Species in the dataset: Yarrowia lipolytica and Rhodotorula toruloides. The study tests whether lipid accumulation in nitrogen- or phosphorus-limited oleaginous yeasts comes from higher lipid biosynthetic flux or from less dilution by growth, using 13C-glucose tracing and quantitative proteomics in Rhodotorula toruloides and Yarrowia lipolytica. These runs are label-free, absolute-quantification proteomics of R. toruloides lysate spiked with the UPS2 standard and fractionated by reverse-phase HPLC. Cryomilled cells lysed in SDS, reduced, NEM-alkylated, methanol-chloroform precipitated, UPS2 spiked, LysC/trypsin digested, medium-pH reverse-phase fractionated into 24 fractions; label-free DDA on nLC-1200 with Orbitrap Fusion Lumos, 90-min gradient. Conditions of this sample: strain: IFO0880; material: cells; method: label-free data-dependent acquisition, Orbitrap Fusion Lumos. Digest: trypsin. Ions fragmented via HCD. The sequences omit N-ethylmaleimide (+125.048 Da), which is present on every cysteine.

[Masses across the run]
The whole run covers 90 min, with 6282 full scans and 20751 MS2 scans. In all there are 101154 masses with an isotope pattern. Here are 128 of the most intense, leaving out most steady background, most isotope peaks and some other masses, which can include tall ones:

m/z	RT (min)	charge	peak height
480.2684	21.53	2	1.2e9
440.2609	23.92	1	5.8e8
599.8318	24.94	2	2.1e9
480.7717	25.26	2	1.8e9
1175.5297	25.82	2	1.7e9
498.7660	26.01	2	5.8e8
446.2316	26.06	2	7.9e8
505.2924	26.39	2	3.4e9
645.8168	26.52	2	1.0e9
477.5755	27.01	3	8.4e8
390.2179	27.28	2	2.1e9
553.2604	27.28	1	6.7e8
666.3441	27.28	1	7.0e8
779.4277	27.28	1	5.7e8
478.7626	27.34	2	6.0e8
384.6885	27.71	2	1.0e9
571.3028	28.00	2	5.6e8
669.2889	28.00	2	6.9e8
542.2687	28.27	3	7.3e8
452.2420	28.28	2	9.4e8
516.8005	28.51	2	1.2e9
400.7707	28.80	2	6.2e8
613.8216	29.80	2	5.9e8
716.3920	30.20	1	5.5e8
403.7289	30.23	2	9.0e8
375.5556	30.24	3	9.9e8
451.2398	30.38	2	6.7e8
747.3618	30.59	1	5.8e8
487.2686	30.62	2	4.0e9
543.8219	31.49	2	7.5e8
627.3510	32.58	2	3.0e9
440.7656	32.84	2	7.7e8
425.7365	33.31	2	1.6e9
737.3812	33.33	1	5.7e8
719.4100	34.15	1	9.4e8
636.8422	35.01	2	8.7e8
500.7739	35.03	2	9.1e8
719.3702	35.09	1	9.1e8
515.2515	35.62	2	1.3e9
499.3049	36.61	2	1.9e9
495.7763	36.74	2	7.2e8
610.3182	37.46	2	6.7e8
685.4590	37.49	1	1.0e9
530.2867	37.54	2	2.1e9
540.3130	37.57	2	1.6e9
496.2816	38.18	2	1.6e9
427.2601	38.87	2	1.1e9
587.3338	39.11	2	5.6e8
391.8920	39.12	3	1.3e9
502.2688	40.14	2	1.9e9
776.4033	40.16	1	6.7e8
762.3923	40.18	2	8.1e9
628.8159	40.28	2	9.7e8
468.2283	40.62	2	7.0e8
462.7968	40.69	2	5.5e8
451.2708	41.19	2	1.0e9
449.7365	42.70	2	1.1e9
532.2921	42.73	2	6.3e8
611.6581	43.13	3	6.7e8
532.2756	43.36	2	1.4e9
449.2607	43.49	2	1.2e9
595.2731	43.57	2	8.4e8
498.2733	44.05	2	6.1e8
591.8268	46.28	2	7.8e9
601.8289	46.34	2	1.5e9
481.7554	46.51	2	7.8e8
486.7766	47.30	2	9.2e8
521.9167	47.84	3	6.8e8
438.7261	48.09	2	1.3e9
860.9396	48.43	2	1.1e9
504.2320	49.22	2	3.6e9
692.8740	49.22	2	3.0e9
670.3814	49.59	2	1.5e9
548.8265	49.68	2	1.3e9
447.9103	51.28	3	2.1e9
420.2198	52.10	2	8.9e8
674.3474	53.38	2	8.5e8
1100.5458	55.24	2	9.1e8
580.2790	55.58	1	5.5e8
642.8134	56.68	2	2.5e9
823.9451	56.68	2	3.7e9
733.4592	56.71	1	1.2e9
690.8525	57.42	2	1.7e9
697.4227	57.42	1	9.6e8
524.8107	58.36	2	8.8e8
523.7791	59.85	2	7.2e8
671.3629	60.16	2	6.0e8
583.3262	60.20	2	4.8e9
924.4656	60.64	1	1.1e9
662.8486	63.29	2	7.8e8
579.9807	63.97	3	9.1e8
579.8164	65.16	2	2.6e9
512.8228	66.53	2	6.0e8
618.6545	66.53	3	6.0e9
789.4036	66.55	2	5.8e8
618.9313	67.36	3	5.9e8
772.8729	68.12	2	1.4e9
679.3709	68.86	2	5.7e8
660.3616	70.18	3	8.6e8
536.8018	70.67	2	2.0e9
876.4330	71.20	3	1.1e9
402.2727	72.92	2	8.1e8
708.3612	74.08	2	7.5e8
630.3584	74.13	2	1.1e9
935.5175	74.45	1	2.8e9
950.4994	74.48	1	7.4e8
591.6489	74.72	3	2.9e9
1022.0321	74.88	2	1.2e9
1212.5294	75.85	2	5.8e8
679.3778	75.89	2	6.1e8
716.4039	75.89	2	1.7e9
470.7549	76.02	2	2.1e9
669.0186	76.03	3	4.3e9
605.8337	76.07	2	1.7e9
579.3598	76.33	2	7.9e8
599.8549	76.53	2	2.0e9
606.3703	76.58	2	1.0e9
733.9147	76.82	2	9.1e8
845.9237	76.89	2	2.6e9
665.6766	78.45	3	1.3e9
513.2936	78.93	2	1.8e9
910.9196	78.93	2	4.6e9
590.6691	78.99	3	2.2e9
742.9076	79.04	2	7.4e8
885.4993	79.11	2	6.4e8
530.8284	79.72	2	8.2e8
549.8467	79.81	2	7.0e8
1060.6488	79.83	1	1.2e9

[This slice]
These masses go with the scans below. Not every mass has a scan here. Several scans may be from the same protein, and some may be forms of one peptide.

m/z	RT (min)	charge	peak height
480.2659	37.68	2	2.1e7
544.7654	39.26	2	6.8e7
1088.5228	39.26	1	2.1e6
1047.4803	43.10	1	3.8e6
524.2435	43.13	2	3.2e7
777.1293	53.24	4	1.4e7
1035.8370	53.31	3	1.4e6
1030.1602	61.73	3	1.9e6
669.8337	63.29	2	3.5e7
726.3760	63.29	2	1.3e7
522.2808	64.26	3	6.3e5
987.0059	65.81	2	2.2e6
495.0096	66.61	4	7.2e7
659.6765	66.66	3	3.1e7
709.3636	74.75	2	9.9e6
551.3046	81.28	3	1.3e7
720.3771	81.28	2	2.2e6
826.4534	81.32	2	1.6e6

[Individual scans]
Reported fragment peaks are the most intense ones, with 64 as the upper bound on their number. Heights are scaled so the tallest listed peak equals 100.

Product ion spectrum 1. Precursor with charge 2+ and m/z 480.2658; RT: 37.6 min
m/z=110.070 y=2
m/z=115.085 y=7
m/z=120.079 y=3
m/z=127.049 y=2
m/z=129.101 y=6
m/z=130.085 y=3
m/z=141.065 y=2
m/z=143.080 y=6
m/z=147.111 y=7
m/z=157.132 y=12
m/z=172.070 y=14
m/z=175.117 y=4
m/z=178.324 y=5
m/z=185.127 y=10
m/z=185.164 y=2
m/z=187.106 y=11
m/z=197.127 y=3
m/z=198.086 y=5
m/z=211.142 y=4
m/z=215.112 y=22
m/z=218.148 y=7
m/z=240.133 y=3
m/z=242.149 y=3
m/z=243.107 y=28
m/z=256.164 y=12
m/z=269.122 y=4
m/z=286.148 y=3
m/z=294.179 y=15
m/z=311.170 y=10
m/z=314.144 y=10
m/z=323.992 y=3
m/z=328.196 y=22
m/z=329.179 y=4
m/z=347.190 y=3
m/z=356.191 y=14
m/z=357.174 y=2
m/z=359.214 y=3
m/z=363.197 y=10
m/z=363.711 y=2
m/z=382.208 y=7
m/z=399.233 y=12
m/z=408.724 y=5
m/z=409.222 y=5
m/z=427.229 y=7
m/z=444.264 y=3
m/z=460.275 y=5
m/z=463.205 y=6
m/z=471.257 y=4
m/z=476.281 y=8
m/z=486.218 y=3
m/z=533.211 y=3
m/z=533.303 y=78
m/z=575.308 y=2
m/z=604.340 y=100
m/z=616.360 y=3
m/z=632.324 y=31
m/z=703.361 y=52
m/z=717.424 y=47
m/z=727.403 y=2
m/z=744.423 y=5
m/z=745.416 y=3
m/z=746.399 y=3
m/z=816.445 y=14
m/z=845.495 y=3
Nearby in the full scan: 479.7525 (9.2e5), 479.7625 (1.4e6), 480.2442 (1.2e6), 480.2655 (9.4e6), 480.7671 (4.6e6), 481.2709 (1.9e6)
Peak assignments: 175.117 y1+, 363.197 y3+, 476.281 y4+, 533.303 y5+, 604.340 y6+, 717.424 y7+, 359.214 y7++, 172.070 b3+, 243.107 b4+, 356.191 b5+, 427.229 b6+, 409.222 b6-H2O+, 215.112 a4+, 328.196 a5+, 399.233 a6+, 471.257 p-H2O++, 157.132 internal-AL-CO, 185.127 internal-AL, 242.149 internal-GAL, 256.164 internal-ALA, 329.179 internal-AGLS
Best match: GGGALAGLSTR
Reliability: 0.99
Other contenders: nothing close

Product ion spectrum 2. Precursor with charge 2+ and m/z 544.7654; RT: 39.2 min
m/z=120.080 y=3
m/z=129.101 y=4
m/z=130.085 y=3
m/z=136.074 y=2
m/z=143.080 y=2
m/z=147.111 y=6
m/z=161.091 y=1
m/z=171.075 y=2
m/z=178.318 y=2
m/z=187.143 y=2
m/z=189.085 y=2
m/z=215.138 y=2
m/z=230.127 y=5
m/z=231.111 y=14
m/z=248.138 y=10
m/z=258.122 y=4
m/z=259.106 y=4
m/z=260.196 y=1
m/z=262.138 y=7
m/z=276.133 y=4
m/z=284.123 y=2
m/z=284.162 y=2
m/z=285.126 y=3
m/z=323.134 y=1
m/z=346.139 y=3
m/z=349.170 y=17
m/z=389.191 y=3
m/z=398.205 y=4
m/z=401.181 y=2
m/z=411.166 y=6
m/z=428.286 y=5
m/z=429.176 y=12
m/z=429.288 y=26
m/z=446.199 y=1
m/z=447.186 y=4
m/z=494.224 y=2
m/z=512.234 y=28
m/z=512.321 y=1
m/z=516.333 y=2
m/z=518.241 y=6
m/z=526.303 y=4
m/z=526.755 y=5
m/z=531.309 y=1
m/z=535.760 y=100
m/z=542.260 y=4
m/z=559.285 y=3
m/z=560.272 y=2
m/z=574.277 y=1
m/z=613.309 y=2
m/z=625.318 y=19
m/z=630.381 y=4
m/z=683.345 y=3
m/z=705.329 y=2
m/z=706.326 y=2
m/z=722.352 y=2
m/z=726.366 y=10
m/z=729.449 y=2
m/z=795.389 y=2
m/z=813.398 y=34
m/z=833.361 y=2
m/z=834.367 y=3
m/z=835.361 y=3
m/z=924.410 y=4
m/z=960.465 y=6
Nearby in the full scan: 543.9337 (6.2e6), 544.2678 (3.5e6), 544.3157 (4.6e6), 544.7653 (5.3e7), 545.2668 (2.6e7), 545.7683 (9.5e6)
Peak assignments: 147.111 y1+, 262.138 y2+, 349.170 y3+, 512.234 y4+, 625.318 y5+, 726.366 y6+, 813.398 y7+, 960.465 y8+, 276.133 b2+, 129.101 y1-H2O+, 130.085 y1-NH3+, 494.224 y4-H2O+, 795.389 y7-H2O+, 258.122 b2-H2O+, 259.106 b2-NH3+, 346.139 b3-NH3+, 446.199 b4-H2O+, 447.186 b4-NH3+, 559.285 b5-H2O+, 560.272 b5-NH3+, 722.352 b6-H2O+, 924.410 b8-H2O+, 248.138 a2+, 535.760 p-H2O++, 161.091 internal-ST-CO, 171.075 internal-ST-H2O, 187.143 internal-TL-CO, 189.085 internal-ST, 215.138 internal-TL, 120.080 immonium F, 136.074 immonium Y
Best match: QFSTLYSDK
Reliability: 0.99
Other contenders: nothing close

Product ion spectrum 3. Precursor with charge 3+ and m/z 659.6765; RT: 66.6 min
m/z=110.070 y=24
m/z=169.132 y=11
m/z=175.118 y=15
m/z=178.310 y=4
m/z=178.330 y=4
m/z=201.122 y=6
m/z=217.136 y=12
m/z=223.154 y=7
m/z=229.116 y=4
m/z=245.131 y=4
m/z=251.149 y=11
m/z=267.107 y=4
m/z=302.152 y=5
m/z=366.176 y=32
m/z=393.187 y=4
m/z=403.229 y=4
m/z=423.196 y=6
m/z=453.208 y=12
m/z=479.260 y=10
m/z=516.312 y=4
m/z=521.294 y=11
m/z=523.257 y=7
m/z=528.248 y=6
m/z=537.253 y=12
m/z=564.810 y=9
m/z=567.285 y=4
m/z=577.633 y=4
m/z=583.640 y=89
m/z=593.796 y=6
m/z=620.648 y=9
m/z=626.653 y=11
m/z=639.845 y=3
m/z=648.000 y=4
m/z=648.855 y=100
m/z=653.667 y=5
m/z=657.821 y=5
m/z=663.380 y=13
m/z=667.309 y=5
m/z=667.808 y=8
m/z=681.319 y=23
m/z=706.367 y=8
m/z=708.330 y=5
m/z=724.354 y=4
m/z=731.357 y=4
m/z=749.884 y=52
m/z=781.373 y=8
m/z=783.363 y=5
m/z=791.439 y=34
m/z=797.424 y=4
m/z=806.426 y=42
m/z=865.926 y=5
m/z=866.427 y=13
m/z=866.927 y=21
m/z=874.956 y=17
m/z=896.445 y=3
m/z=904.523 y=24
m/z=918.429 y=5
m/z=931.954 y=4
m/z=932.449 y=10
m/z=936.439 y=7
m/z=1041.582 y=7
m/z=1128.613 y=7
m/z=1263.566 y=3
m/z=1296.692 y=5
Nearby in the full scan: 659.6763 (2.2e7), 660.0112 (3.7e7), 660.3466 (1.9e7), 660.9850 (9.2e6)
Peak assignments: 175.118 y1+, 403.229 y3+, 516.312 y4+, 663.380 y5+, 791.439 y6+, 904.523 y7+, 1041.582 y8+, 521.294 y8++, 1128.613 y9+, 564.810 y9++, 1296.692 y11+, 648.855 y11++, 706.367 y12++, 749.884 y13++, 806.426 y14++, 874.956 y15++, 583.640 y15+++, 626.653 y16+++, 229.116 b2+, 366.176 b3+, 479.260 b4+, 681.319 b6+, 936.439 b9+, 537.253 b10++, 593.796 b11++, 657.821 b12++, 731.357 b13++, 639.845 y11-H2O++, 797.424 y14-H2O++, 918.429 b9-H2O+, 528.248 b10-H2O++, 201.122 a2+, 653.667 p-H2O+++, 223.154 internal-HL-CO, 251.149 internal-HL, 267.107 internal-EH, 393.187 internal-PASH, 453.208 internal-HLSD, 110.070 immonium H
Best match: VEHLSDPASHIQFLLDR
Reliability: 0.99
Other contenders: nothing close

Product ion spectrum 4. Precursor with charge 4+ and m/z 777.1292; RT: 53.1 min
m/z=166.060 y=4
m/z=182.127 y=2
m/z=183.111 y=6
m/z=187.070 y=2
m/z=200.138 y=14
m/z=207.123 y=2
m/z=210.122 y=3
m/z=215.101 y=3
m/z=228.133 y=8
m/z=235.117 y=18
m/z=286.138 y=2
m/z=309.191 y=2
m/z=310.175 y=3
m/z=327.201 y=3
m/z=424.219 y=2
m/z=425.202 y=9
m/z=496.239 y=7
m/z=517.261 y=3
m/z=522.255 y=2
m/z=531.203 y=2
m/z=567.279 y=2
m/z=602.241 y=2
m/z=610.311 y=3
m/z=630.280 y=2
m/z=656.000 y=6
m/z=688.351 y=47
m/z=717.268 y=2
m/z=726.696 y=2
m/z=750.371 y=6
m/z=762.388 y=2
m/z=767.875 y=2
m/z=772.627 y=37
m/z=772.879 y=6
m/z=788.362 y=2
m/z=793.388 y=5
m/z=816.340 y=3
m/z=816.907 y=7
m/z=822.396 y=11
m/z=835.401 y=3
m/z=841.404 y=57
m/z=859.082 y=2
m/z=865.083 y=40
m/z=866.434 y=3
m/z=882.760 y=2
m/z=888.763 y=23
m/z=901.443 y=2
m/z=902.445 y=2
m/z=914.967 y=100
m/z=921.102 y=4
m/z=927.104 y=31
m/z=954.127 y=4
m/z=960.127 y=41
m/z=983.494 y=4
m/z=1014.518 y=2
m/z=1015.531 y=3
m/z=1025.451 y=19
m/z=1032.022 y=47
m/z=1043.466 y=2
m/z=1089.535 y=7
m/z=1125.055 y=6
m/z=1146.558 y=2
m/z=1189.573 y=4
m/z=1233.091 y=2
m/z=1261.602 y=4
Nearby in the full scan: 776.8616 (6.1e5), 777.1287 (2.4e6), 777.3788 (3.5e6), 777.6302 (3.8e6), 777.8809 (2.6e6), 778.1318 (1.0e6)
Peak assignments: 762.388 y6+, 517.261 y8++, 816.907 y15++, 866.434 y16++, 914.967 y17++, 610.311 y17+++, 983.494 y18++, 656.000 y18+++, 1032.022 y19++, 688.351 y19+++, 1089.535 y20++, 726.696 y20+++, 1125.055 y21++, 750.371 y21+++, 1189.573 y22++, 793.388 y22+++, 1233.091 y23++, 822.396 y23+++, 1261.602 y24++, 841.404 y24+++, 865.083 y25+++, 888.763 y26+++, 927.104 y27+++, 960.127 y28+++, 228.133 b2+, 327.201 b3+, 1043.466 b11+, 954.127 b28+++, 210.122 b2-H2O+, 309.191 b3-H2O+, 310.175 b3-NH3+, 424.219 b4-H2O+, 425.202 b4-NH3+, 496.239 b5-NH3+, 567.279 b6-NH3+, 1025.451 b11-H2O+, 630.280 b13-H2O++, 200.138 a2+, 772.627 p-H2O++++, 772.879 p-NH3++++, 187.070 internal-DA, 207.123 internal-PH-CO, 215.101 internal-VD, 235.117 internal-PH, 286.138 internal-VDA
Best match: QVVDAAGSEADPHPVGALTAADRDTWTQAR
Reliability: 0.99
Other contenders: nothing close

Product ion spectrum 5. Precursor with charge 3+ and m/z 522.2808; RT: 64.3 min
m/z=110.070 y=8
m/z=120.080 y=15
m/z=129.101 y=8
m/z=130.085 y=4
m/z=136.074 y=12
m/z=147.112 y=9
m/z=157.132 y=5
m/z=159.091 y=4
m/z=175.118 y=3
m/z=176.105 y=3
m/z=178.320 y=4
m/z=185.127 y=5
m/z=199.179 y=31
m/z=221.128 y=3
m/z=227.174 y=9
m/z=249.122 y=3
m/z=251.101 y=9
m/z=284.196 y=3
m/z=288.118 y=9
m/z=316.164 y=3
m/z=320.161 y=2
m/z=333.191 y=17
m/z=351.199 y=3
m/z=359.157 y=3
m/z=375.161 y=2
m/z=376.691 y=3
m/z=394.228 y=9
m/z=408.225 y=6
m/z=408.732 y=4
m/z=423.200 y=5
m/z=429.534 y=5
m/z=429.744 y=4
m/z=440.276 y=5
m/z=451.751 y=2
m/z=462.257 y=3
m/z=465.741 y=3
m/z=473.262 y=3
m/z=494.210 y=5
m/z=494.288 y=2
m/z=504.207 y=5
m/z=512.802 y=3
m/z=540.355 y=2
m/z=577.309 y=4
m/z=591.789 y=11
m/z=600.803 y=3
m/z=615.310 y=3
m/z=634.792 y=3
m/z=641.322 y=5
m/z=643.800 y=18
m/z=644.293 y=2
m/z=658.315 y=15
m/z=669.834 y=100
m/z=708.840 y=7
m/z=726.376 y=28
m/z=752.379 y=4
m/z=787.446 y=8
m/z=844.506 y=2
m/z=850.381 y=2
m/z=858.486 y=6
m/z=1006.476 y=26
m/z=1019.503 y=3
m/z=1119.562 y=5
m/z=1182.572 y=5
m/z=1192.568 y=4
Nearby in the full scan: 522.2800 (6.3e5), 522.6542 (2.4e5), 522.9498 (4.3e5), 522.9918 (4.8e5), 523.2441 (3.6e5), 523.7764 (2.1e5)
Peak assignments: 147.112 y1+, 333.191 y2+, 1019.503 y8+, 1182.572 y9+, 591.789 y9++, 641.322 y10++, 669.834 y11++, 726.376 y12++, 227.174 b2+, 284.196 b3+, 129.101 y1-H2O+, 130.085 y1-NH3+, 316.164 y2-NH3+, 199.179 a2+, 320.161 internal-GVY, 136.074 immonium Y, 159.091 immonium W
Best match: IIGVYMIRGNDWK
Reliability: 0.99
Other contenders: nothing close

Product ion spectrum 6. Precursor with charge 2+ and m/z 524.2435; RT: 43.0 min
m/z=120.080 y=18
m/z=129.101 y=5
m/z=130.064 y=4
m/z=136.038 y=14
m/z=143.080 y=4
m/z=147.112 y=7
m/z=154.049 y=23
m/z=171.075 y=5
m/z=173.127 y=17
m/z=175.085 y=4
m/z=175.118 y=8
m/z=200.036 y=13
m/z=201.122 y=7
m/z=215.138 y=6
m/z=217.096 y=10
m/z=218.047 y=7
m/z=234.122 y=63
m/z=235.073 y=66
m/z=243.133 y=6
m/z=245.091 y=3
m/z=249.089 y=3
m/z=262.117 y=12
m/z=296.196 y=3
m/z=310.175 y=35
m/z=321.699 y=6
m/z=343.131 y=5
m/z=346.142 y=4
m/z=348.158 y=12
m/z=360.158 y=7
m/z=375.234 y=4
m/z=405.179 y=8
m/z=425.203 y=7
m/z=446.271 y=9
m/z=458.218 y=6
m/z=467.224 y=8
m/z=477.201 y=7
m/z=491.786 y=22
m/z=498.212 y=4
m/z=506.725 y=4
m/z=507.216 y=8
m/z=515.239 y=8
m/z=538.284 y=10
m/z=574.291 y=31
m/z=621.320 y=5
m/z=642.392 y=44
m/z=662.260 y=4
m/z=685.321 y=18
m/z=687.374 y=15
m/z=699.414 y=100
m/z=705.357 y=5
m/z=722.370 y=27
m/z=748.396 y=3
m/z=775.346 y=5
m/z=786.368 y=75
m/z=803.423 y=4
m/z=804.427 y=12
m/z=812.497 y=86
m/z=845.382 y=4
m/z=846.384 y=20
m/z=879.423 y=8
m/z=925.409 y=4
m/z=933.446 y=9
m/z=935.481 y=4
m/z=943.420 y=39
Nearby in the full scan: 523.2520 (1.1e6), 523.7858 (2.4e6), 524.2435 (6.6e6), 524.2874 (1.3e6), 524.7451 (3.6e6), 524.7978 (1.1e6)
Peak assignments: 147.112 y1+, 310.175 y2+, 425.203 y3+, 538.284 y4+, 685.321 y5+, 786.368 y6+, 933.446 y7+, 467.224 y7++, 262.117 b2+, 129.101 y1-H2O+, 621.320 y5-CH4SO+, 722.370 y6-CH4SO+, 458.218 y7-H2O++, 245.091 b2-NH3+, 346.142 b3-NH3+, 234.122 a2+, 515.239 p-H2O++, 477.201 internal-TM[Oxidation]LD, 120.080 immonium F
Best match: NFTM[Oxidation]LDYK
Reliability: 0.99
Other contenders: nothing close

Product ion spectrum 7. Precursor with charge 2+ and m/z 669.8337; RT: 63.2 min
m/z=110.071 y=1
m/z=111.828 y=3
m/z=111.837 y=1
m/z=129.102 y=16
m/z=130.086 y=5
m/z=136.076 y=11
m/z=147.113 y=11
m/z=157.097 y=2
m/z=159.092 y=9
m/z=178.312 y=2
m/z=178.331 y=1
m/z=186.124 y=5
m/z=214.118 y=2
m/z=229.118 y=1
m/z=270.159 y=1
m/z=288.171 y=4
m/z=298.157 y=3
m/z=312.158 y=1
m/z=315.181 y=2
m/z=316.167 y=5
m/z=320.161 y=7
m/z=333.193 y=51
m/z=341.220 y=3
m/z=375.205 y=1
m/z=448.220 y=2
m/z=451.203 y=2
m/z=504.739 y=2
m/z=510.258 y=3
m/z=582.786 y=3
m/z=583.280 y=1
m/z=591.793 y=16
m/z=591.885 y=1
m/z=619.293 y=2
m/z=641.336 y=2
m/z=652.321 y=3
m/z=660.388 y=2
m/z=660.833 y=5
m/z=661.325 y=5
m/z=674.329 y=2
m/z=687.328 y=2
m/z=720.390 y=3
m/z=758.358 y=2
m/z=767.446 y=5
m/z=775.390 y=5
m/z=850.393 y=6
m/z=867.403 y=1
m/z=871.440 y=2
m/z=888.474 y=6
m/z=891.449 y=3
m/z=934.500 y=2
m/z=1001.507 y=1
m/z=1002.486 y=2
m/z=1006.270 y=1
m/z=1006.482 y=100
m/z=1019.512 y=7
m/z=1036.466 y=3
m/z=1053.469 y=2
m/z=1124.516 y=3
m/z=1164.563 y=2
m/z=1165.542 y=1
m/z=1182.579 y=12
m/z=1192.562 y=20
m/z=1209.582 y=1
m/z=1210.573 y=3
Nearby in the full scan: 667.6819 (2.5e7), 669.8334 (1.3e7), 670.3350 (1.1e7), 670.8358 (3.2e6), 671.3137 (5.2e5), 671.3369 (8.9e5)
Compared with scan 5, the neutral mass is about 226.17 Da lighter. Recurring here: scan 5's y1+, y2+, y8+, y9+ and y9++.
Peak assignments: 147.113 y1+, 333.193 y2+, 448.220 y3+, 619.293 y5+, 775.390 y6+, 888.474 y7+, 1019.512 y8+, 510.258 y8++, 1182.579 y9+, 591.793 y9++, 157.097 b2+, 320.161 b3+, 451.203 b4+, 720.390 b6+, 891.449 b8+, 1006.482 b9+, 1192.562 b10+, 130.086 y1-NH3+, 315.181 y2-H2O+, 316.167 y2-NH3+, 758.358 y6-NH3+, 871.440 y7-NH3+, 1001.507 y8-H2O+, 1002.486 y8-NH3+, 1164.563 y9-H2O+, 1165.542 y9-NH3+, 582.786 y9-H2O++, 583.280 y9-NH3++, 129.102 a2+, 660.833 p-H2O++, 661.325 p-NH3++, 136.076 immonium Y, 159.092 immonium W
Best match: GVYMIRGNDWK
Reliability: 0.99
Other contenders: nothing close

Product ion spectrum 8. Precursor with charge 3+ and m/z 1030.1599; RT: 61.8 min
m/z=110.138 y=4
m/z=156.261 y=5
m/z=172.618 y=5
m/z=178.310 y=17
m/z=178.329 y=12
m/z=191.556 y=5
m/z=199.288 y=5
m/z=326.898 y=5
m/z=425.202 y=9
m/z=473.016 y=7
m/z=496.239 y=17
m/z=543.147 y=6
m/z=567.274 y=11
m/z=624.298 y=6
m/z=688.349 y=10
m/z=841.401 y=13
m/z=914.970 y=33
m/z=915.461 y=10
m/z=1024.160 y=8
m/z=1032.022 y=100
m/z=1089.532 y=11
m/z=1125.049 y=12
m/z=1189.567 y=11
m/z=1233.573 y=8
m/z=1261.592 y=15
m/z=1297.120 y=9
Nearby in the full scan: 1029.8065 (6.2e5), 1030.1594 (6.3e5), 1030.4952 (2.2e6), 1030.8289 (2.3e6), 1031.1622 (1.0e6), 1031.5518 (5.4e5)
Compared with scan 4, the neutral mass is about 17.03 Da lighter. Shared peaks include scan 4's y17++, y19++, y20++, y21++, y22++ and y24++.
Peak assignments: 914.970 y17++, 1032.022 y19++, 1089.532 y20++, 1125.049 y21++, 1189.567 y22++, 1261.592 y24++, 1297.120 y25++, 425.202 b4+, 496.239 b5+, 567.274 b6+, 624.298 b7+, 1024.160 p-H2O+++
Best match: [Gln->pyro-Glu]-QVVDAAGSEADPHPVGALTAADRDTWTQAR
Reliability: 0.90
Other contenders: nothing close

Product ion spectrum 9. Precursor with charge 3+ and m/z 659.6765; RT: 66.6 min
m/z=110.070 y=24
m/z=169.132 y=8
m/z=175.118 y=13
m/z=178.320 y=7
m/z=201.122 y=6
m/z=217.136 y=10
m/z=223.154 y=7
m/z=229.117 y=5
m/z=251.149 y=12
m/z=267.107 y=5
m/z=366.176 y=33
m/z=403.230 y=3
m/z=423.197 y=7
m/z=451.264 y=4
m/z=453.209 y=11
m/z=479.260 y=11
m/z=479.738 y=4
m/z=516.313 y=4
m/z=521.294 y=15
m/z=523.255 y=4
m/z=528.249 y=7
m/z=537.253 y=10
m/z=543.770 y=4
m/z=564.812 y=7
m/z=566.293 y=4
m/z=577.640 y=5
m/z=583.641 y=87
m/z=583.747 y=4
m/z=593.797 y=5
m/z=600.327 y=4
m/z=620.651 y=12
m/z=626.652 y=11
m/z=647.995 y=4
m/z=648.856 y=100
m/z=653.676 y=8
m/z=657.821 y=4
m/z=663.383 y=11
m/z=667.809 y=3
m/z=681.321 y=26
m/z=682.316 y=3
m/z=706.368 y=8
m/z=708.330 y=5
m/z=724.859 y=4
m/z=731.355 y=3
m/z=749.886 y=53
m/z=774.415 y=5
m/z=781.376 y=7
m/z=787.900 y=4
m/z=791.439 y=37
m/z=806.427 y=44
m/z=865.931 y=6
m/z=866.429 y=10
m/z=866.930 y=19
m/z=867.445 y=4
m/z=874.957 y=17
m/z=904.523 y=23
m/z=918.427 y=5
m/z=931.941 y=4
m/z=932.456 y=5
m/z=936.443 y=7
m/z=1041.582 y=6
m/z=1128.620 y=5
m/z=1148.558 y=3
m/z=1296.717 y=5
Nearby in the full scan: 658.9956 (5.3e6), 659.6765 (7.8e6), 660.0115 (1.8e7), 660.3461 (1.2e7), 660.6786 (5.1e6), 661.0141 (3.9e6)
Same precursor as scan 3 and at about the same time. Recurring here: scan 3's y11+, y11++, y12++, y13++, y14++, y15++, y15+++ and y16+++.
Peak assignments: 175.118 y1+, 403.230 y3+, 516.313 y4+, 663.383 y5+, 791.439 y6+, 904.523 y7+, 1041.582 y8+, 521.294 y8++, 1128.620 y9+, 564.812 y9++, 600.327 y10++, 1296.717 y11+, 648.856 y11++, 706.368 y12++, 749.886 y13++, 806.427 y14++, 874.957 y15++, 583.641 y15+++, 626.652 y16+++, 229.117 b2+, 366.176 b3+, 479.260 b4+, 566.293 b5+, 681.321 b6+, 936.443 b9+, 537.253 b10++, 593.797 b11++, 657.821 b12++, 731.355 b13++, 787.900 b14++, 774.415 y6-NH3+, 918.427 b9-H2O+, 528.249 b10-H2O++, 201.122 a2+, 451.264 a4+, 653.676 p-H2O+++, 223.154 internal-HL-CO, 251.149 internal-HL, 267.107 internal-EH, 453.209 internal-HLSD, 110.070 immonium H
Best match: VEHLSDPASHIQFLLDR
Reliability: 0.99
Other contenders: nothing close

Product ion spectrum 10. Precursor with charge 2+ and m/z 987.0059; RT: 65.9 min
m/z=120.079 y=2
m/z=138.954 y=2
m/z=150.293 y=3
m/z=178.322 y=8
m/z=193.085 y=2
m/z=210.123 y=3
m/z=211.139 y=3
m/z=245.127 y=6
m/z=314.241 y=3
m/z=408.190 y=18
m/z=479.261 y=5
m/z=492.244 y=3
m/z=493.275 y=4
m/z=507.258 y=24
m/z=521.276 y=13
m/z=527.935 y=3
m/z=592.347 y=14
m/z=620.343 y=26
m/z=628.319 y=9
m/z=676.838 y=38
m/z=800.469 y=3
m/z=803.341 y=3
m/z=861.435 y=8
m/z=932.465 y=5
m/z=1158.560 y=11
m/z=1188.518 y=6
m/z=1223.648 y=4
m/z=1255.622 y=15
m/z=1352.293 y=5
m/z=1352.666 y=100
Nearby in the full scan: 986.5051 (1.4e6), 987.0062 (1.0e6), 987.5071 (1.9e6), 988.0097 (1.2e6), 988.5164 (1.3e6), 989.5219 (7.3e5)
Peak assignments: 861.435 y9+, 932.465 y10+, 1158.560 y12+, 1255.622 y13+, 628.319 y13++, 1352.666 y14+, 676.838 y14++, 521.276 b4+, 620.343 b5+, 592.347 a5+, 245.127 internal-PF, 408.190 internal-PFY, 492.244 internal-PPPEA, 507.258 internal-PFYV, 120.079 immonium F
Best match: IPFYVPPPEAPAPSSSTSK picked at isotope +1
Reliability: 0.90
Other contenders: nothing close

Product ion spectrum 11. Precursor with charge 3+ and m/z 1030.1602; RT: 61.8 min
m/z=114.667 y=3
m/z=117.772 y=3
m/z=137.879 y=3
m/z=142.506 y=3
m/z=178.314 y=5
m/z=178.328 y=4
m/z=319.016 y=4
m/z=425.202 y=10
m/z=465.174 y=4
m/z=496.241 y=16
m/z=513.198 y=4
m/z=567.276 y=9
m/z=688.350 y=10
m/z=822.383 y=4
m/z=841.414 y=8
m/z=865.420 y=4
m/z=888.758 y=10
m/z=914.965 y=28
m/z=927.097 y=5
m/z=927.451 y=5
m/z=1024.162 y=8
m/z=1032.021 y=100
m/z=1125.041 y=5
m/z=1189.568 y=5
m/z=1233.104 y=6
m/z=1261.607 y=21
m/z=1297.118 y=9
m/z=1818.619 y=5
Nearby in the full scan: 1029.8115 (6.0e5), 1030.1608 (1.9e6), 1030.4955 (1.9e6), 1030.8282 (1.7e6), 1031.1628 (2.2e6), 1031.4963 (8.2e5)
The same precursor as scan 8 and at about the same time. Recurring here: scan 8's b5+, b6+, y17++, y19++, y21++, y22++, y24++ and y25++.
Peak assignments: 914.965 y17++, 1032.021 y19++, 1125.041 y21++, 1189.568 y22++, 1233.104 y23++, 1261.607 y24++, 1297.118 y25++, 927.097 y27+++, 425.202 b4+, 496.241 b5+, 567.276 b6+, 1024.162 p-H2O+++
Best match: [Gln->pyro-Glu]-QVVDAAGSEADPHPVGALTAADRDTWTQAR
Reliability: 0.90
Other contenders: nothing close

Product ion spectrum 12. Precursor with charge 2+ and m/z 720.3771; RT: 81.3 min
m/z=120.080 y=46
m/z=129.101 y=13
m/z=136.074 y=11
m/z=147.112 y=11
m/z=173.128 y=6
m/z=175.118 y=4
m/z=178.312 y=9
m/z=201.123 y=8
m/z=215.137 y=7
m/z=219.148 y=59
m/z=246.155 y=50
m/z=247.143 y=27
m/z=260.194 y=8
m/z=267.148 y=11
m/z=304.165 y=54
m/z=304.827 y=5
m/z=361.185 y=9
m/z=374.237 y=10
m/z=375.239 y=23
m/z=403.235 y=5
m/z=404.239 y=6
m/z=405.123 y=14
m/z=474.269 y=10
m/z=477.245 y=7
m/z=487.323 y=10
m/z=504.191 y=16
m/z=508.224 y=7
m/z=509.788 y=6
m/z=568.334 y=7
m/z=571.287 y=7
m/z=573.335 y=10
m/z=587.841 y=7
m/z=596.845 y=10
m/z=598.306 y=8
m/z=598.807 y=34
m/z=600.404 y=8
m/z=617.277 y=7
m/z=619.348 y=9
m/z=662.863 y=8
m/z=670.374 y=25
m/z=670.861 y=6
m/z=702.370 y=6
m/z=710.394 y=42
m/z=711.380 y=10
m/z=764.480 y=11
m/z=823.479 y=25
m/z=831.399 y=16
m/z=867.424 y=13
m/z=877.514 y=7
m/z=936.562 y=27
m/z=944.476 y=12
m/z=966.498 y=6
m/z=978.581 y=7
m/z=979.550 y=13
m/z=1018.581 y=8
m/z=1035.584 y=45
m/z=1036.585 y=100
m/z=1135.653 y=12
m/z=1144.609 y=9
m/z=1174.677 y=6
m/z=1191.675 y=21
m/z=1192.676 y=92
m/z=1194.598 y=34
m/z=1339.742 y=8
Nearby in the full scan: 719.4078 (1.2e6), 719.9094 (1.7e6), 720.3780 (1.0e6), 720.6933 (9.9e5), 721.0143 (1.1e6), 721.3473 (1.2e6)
Peak assignments: 175.118 y1+, 246.155 y2+, 361.185 y3+, 474.269 y4+, 573.335 y5+, 710.394 y6+, 823.479 y7+, 936.562 y8+, 619.348 y11++, 662.863 y12++, 405.123 b4+, 504.191 b5+, 617.277 b6+, 867.424 b8+, 966.498 b9+, 1194.598 b11+, 403.235 y7-H2O++, 711.380 p-H2O++
Best match: DSSDVLLHVLDAR
Reliability: 0.99
Other contenders: nothing close

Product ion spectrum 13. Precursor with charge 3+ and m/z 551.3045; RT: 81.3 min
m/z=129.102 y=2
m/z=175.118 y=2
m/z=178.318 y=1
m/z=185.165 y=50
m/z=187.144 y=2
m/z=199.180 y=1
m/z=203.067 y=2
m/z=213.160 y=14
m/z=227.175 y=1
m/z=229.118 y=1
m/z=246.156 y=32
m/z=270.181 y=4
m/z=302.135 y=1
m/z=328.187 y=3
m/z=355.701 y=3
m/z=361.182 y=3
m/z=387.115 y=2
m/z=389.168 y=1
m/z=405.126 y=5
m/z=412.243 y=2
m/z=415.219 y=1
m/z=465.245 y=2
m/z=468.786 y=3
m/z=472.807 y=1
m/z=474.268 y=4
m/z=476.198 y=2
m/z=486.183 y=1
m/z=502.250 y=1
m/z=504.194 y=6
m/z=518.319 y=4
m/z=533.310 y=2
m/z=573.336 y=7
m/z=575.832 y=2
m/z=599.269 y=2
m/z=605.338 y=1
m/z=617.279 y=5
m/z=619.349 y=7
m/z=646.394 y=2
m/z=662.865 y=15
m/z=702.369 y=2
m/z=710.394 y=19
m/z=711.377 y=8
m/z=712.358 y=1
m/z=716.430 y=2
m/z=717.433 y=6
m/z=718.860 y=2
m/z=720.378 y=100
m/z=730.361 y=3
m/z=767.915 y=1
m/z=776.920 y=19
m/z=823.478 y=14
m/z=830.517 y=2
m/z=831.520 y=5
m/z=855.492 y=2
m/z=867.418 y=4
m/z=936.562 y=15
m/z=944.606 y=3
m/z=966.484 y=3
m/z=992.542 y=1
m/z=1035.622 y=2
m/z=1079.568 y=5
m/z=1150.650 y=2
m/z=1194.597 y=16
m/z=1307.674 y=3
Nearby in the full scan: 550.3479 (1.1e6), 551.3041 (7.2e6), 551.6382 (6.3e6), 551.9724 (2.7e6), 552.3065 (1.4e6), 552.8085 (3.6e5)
Compared with scan 12, the neutral mass is about 212.15 Da heavier. The two peak together, so the shorter may have broken off the longer in the ion source. Recurring here: that scan's y3+, y4+, y5+, y6+, y7+, y8+, y11++ and y12++. Shifted by that mass: scan 12's b4+ to 617.279 (b6+ here), b8+ to 1079.568 (b10+ here).
Peak assignments: 175.118 y1+, 246.156 y2+, 361.182 y3+, 474.268 y4+, 573.336 y5+, 710.394 y6+, 355.701 y6++, 823.478 y7+, 412.243 y7++, 936.562 y8+, 468.786 y8++, 1035.622 y9+, 518.319 y9++, 1150.650 y10+, 575.832 y10++, 619.349 y11++, 662.865 y12++, 720.378 y13++, 776.920 y14++, 213.160 b2+, 328.187 b3+, 415.219 b4+, 502.250 b5+, 617.279 b6+, 1079.568 b10+, 711.377 y13-H2O++, 767.915 y14-H2O++, 599.269 b6-H2O+, 185.165 a2+, 199.180 internal-LL-CO, 203.067 internal-DS, 227.175 internal-LL, 229.118 internal-ID, 302.135 internal-SDV, 389.168 internal-SSDV, 405.126 internal-DSSD, 465.245 internal-HVLD
Best match: VIDSSDVLLHVLDAR
Reliability: 0.99
Other contenders: nothing close

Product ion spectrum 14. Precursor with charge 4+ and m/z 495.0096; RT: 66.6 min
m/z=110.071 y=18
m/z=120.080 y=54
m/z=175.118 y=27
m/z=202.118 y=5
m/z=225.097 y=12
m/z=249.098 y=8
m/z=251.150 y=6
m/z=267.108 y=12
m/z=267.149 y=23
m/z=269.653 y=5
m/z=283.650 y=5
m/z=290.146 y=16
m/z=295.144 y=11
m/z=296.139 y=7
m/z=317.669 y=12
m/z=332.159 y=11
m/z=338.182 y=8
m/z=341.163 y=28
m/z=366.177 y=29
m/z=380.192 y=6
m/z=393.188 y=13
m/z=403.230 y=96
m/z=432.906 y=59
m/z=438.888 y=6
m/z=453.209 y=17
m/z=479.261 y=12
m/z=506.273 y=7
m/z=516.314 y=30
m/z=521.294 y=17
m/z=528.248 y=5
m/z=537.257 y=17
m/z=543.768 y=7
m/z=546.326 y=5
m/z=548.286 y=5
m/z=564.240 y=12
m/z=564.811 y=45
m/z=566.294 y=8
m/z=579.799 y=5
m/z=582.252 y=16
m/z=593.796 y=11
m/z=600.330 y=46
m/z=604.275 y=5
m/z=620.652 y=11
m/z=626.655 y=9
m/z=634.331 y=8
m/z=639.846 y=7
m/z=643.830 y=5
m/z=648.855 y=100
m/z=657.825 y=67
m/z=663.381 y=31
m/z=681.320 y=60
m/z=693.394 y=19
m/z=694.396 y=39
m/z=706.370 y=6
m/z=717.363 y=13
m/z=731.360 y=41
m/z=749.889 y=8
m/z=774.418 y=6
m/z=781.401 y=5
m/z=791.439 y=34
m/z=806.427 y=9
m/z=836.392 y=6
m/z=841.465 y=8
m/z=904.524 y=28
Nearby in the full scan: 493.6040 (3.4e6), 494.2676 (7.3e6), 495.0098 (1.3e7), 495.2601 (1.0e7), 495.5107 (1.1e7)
The same neutral mass as scan 3, at another charge and at about the same time. Shared peaks include that scan's y7+, y8++, y9++, y11++, y12++, y13++, y14++ and y16+++.
Peak assignments: 175.118 y1+, 290.146 y2+, 403.230 y3+, 202.118 y3++, 516.314 y4+, 663.381 y5+, 791.439 y6+, 904.524 y7+, 521.294 y8++, 564.811 y9++, 600.330 y10++, 648.855 y11++, 432.906 y11+++, 706.370 y12++, 749.889 y13++, 806.427 y14++, 626.655 y16+++, 366.177 b3+, 479.261 b4+, 566.294 b5+, 283.650 b5++, 681.320 b6+, 341.163 b6++, 537.257 b10++, 593.796 b11++, 657.825 b12++, 438.888 b12+++, 731.360 b13++, 774.418 y6-NH3+, 639.846 y11-H2O++, 548.286 b5-H2O+, 332.159 b6-H2O++, 528.248 b10-H2O++, 338.182 a3+, 225.097 internal-SH, 249.098 internal-EH-H2O, 251.150 internal-HL, 267.108 internal-EH, 380.192 internal-EHL, 393.188 internal-PASH, 453.209 internal-HLSD, 506.273 internal-PASHI, 634.331 internal-PASHIQ, 110.071 immonium H, 120.080 immonium F
Best match: VEHLSDPASHIQFLLDR
Reliability: 0.99
Other contenders: nothing close

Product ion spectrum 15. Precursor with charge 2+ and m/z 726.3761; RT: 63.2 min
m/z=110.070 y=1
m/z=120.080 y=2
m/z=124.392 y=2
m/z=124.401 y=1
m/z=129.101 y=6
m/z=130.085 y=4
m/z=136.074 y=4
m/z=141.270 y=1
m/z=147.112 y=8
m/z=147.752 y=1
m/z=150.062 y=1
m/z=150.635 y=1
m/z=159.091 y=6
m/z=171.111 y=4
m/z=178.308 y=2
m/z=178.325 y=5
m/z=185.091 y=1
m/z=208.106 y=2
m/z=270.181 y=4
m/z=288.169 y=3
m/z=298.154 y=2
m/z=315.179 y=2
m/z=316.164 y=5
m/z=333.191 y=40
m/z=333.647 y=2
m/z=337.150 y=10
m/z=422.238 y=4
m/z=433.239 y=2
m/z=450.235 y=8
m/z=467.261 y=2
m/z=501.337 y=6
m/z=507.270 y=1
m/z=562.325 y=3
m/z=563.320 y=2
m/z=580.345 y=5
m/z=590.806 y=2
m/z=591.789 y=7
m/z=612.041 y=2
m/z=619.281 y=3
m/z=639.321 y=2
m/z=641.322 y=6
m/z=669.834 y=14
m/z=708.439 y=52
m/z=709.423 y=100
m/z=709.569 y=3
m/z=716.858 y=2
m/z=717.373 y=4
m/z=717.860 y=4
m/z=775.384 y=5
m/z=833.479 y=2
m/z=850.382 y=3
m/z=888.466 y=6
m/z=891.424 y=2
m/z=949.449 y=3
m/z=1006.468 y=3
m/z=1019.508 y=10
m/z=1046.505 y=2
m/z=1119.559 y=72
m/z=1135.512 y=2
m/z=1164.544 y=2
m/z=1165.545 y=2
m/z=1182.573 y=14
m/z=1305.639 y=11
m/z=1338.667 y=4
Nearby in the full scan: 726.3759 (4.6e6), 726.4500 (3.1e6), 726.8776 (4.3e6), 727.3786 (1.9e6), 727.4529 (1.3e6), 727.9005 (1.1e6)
Relative to scan 5, this peptide measures about 113.08 Da lighter. The peaks in common include that scan's y1+, y2+, y8+, y9+, y9++, y10++ and y11++. Moved by the same mass: scan 5's b3+ to 171.111 (b2+ here).
Peak assignments: 147.112 y1+, 333.191 y2+, 619.281 y5+, 775.384 y6+, 888.466 y7+, 1019.508 y8+, 1182.573 y9+, 591.789 y9++, 641.322 y10++, 1338.667 y11+, 669.834 y11++, 171.111 b2+, 270.181 b3+, 433.239 b4+, 1119.559 b10+, 1305.639 b11+, 129.101 y1-H2O+, 130.085 y1-NH3+, 315.179 y2-H2O+, 316.164 y2-NH3+, 1165.545 y9-NH3+, 717.373 p-H2O++, 717.860 p-NH3++, 136.074 immonium Y, 159.091 immonium W
Best match: IGVYMIRGNDWK
Reliability: 0.99
Other contenders: nothing close

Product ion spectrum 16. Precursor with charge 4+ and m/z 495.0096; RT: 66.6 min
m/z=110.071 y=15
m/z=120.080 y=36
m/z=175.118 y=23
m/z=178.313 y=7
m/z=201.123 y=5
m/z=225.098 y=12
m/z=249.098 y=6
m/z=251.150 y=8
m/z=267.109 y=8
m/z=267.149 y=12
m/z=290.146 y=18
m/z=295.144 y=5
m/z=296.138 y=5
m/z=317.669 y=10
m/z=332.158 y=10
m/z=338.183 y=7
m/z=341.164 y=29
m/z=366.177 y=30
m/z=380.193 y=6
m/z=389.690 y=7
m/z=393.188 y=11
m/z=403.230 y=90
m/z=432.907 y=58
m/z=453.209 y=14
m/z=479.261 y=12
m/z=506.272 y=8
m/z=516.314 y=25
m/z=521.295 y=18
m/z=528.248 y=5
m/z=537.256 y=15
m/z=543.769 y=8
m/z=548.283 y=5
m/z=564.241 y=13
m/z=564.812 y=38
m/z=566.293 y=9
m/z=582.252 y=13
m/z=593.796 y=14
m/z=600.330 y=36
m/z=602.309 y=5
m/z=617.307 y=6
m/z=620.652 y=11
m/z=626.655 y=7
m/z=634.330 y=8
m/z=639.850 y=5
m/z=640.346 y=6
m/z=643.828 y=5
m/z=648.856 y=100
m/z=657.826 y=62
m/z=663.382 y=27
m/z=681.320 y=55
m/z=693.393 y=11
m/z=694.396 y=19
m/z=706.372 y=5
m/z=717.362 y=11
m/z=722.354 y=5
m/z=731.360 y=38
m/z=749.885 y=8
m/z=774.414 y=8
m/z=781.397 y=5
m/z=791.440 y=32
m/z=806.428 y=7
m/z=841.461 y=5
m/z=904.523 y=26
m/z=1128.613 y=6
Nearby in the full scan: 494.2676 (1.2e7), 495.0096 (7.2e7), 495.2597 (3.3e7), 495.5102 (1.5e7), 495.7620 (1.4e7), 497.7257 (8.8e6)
Same precursor as scan 14 and at about the same time. The peaks in common include scan 14's y9++, y10++, y11++, y11+++, y12++, y13++, y14++ and y16+++.
Peak assignments: 175.118 y1+, 290.146 y2+, 403.230 y3+, 516.314 y4+, 663.382 y5+, 791.440 y6+, 904.523 y7+, 521.295 y8++, 1128.613 y9+, 564.812 y9++, 600.330 y10++, 648.856 y11++, 432.907 y11+++, 706.372 y12++, 749.885 y13++, 806.428 y14++, 626.655 y16+++, 366.177 b3+, 479.261 b4+, 566.293 b5+, 681.320 b6+, 341.164 b6++, 389.690 b7++, 537.256 b10++, 593.796 b11++, 657.826 b12++, 731.360 b13++, 774.414 y6-NH3+, 639.850 y11-H2O++, 640.346 y11-NH3++, 548.283 b5-H2O+, 332.158 b6-H2O++, 528.248 b10-H2O++, 722.354 b13-H2O++, 201.123 a2+, 338.183 a3+, 225.098 internal-SH, 249.098 internal-EH-H2O, 251.150 internal-HL, 267.109 internal-EH, 296.138 internal-ASH, 380.193 internal-EHL, 393.188 internal-PASH, 453.209 internal-HLSD, 506.272 internal-PASHI, 634.330 internal-PASHIQ, 110.071 immonium H, 120.080 immonium F
Best match: VEHLSDPASHIQFLLDR
Reliability: 0.99
Other contenders: nothing close

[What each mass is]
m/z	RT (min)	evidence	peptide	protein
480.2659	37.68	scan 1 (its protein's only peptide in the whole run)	GGGALAGLSTR	a variant or close relative of Sec20-domain containing protein (A0A2T0A899) (rests on one peptide)
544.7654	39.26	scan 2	QFSTLYSDK	Nucleolar GTP-binding protein 2 (A0A0K3CET4)
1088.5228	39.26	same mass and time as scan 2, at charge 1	QFSTLYSDK	Nucleolar GTP-binding protein 2 (A0A0K3CET4)
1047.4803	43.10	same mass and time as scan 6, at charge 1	NFTM[Oxidation]LDYK	Elongation factor 1-gamma 1 (A0A0K3CL51)
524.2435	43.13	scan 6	NFTM[Oxidation]LDYK	Elongation factor 1-gamma 1 (A0A0K3CL51)
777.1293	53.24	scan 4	QVVDAAGSEADPHPVGALTAADRDTWTQAR	Nucleolar GTP-binding protein 2 (A0A0K3CET4)
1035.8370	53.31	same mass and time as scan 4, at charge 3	QVVDAAGSEADPHPVGALTAADRDTWTQAR	Nucleolar GTP-binding protein 2 (A0A0K3CET4)
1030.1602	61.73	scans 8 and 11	[Gln->pyro-Glu]-QVVDAAGSEADPHPVGALTAADRDTWTQAR	Nucleolar GTP-binding protein 2 (A0A0K3CET4)
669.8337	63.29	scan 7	GVYMIRGNDWK	Elongation factor 1-gamma 1 (A0A0K3CL51)
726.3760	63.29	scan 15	IGVYMIRGNDWK	Elongation factor 1-gamma 1 (A0A0K3CL51)
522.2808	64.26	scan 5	IIGVYMIRGNDWK	Elongation factor 1-gamma 1 (A0A0K3CL51)
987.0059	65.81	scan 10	IPFYVPPPEAPAPSSSTSK picked at isotope +1	Nucleolar GTP-binding protein 2 (A0A0K3CET4)
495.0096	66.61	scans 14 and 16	VEHLSDPASHIQFLLDR	Nucleolar GTP-binding protein 2 (A0A0K3CET4)
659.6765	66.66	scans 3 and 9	VEHLSDPASHIQFLLDR	Nucleolar GTP-binding protein 2 (A0A0K3CET4)
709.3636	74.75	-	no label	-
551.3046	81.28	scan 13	VIDSSDVLLHVLDAR	Nucleolar GTP-binding protein 2 (A0A0K3CET4)
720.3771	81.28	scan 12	DSSDVLLHVLDAR	Nucleolar GTP-binding protein 2 (A0A0K3CET4)
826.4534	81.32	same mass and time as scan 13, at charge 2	VIDSSDVLLHVLDAR	Nucleolar GTP-binding protein 2 (A0A0K3CET4)

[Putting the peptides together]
- Scans 2, 3, 4, 8, 9, 10, 11, 12, 13, 14 and 16: 6 peptides of Nucleolar GTP-binding protein 2 (FGENESH: predicted gene_5.436, A0A0K3CET4). These scans cover residues 351-365, 438-446, 523-539, 595-613 and 1035-1064 of its 1427 residues.
- Scans 5, 6, 7 and 15: 4 peptides of Elongation factor 1-gamma 1 (FGENESH: predicted gene_11.40, A0A0K3CL51). These scans cover residues 348-360 and 373-380 of its 408 residues.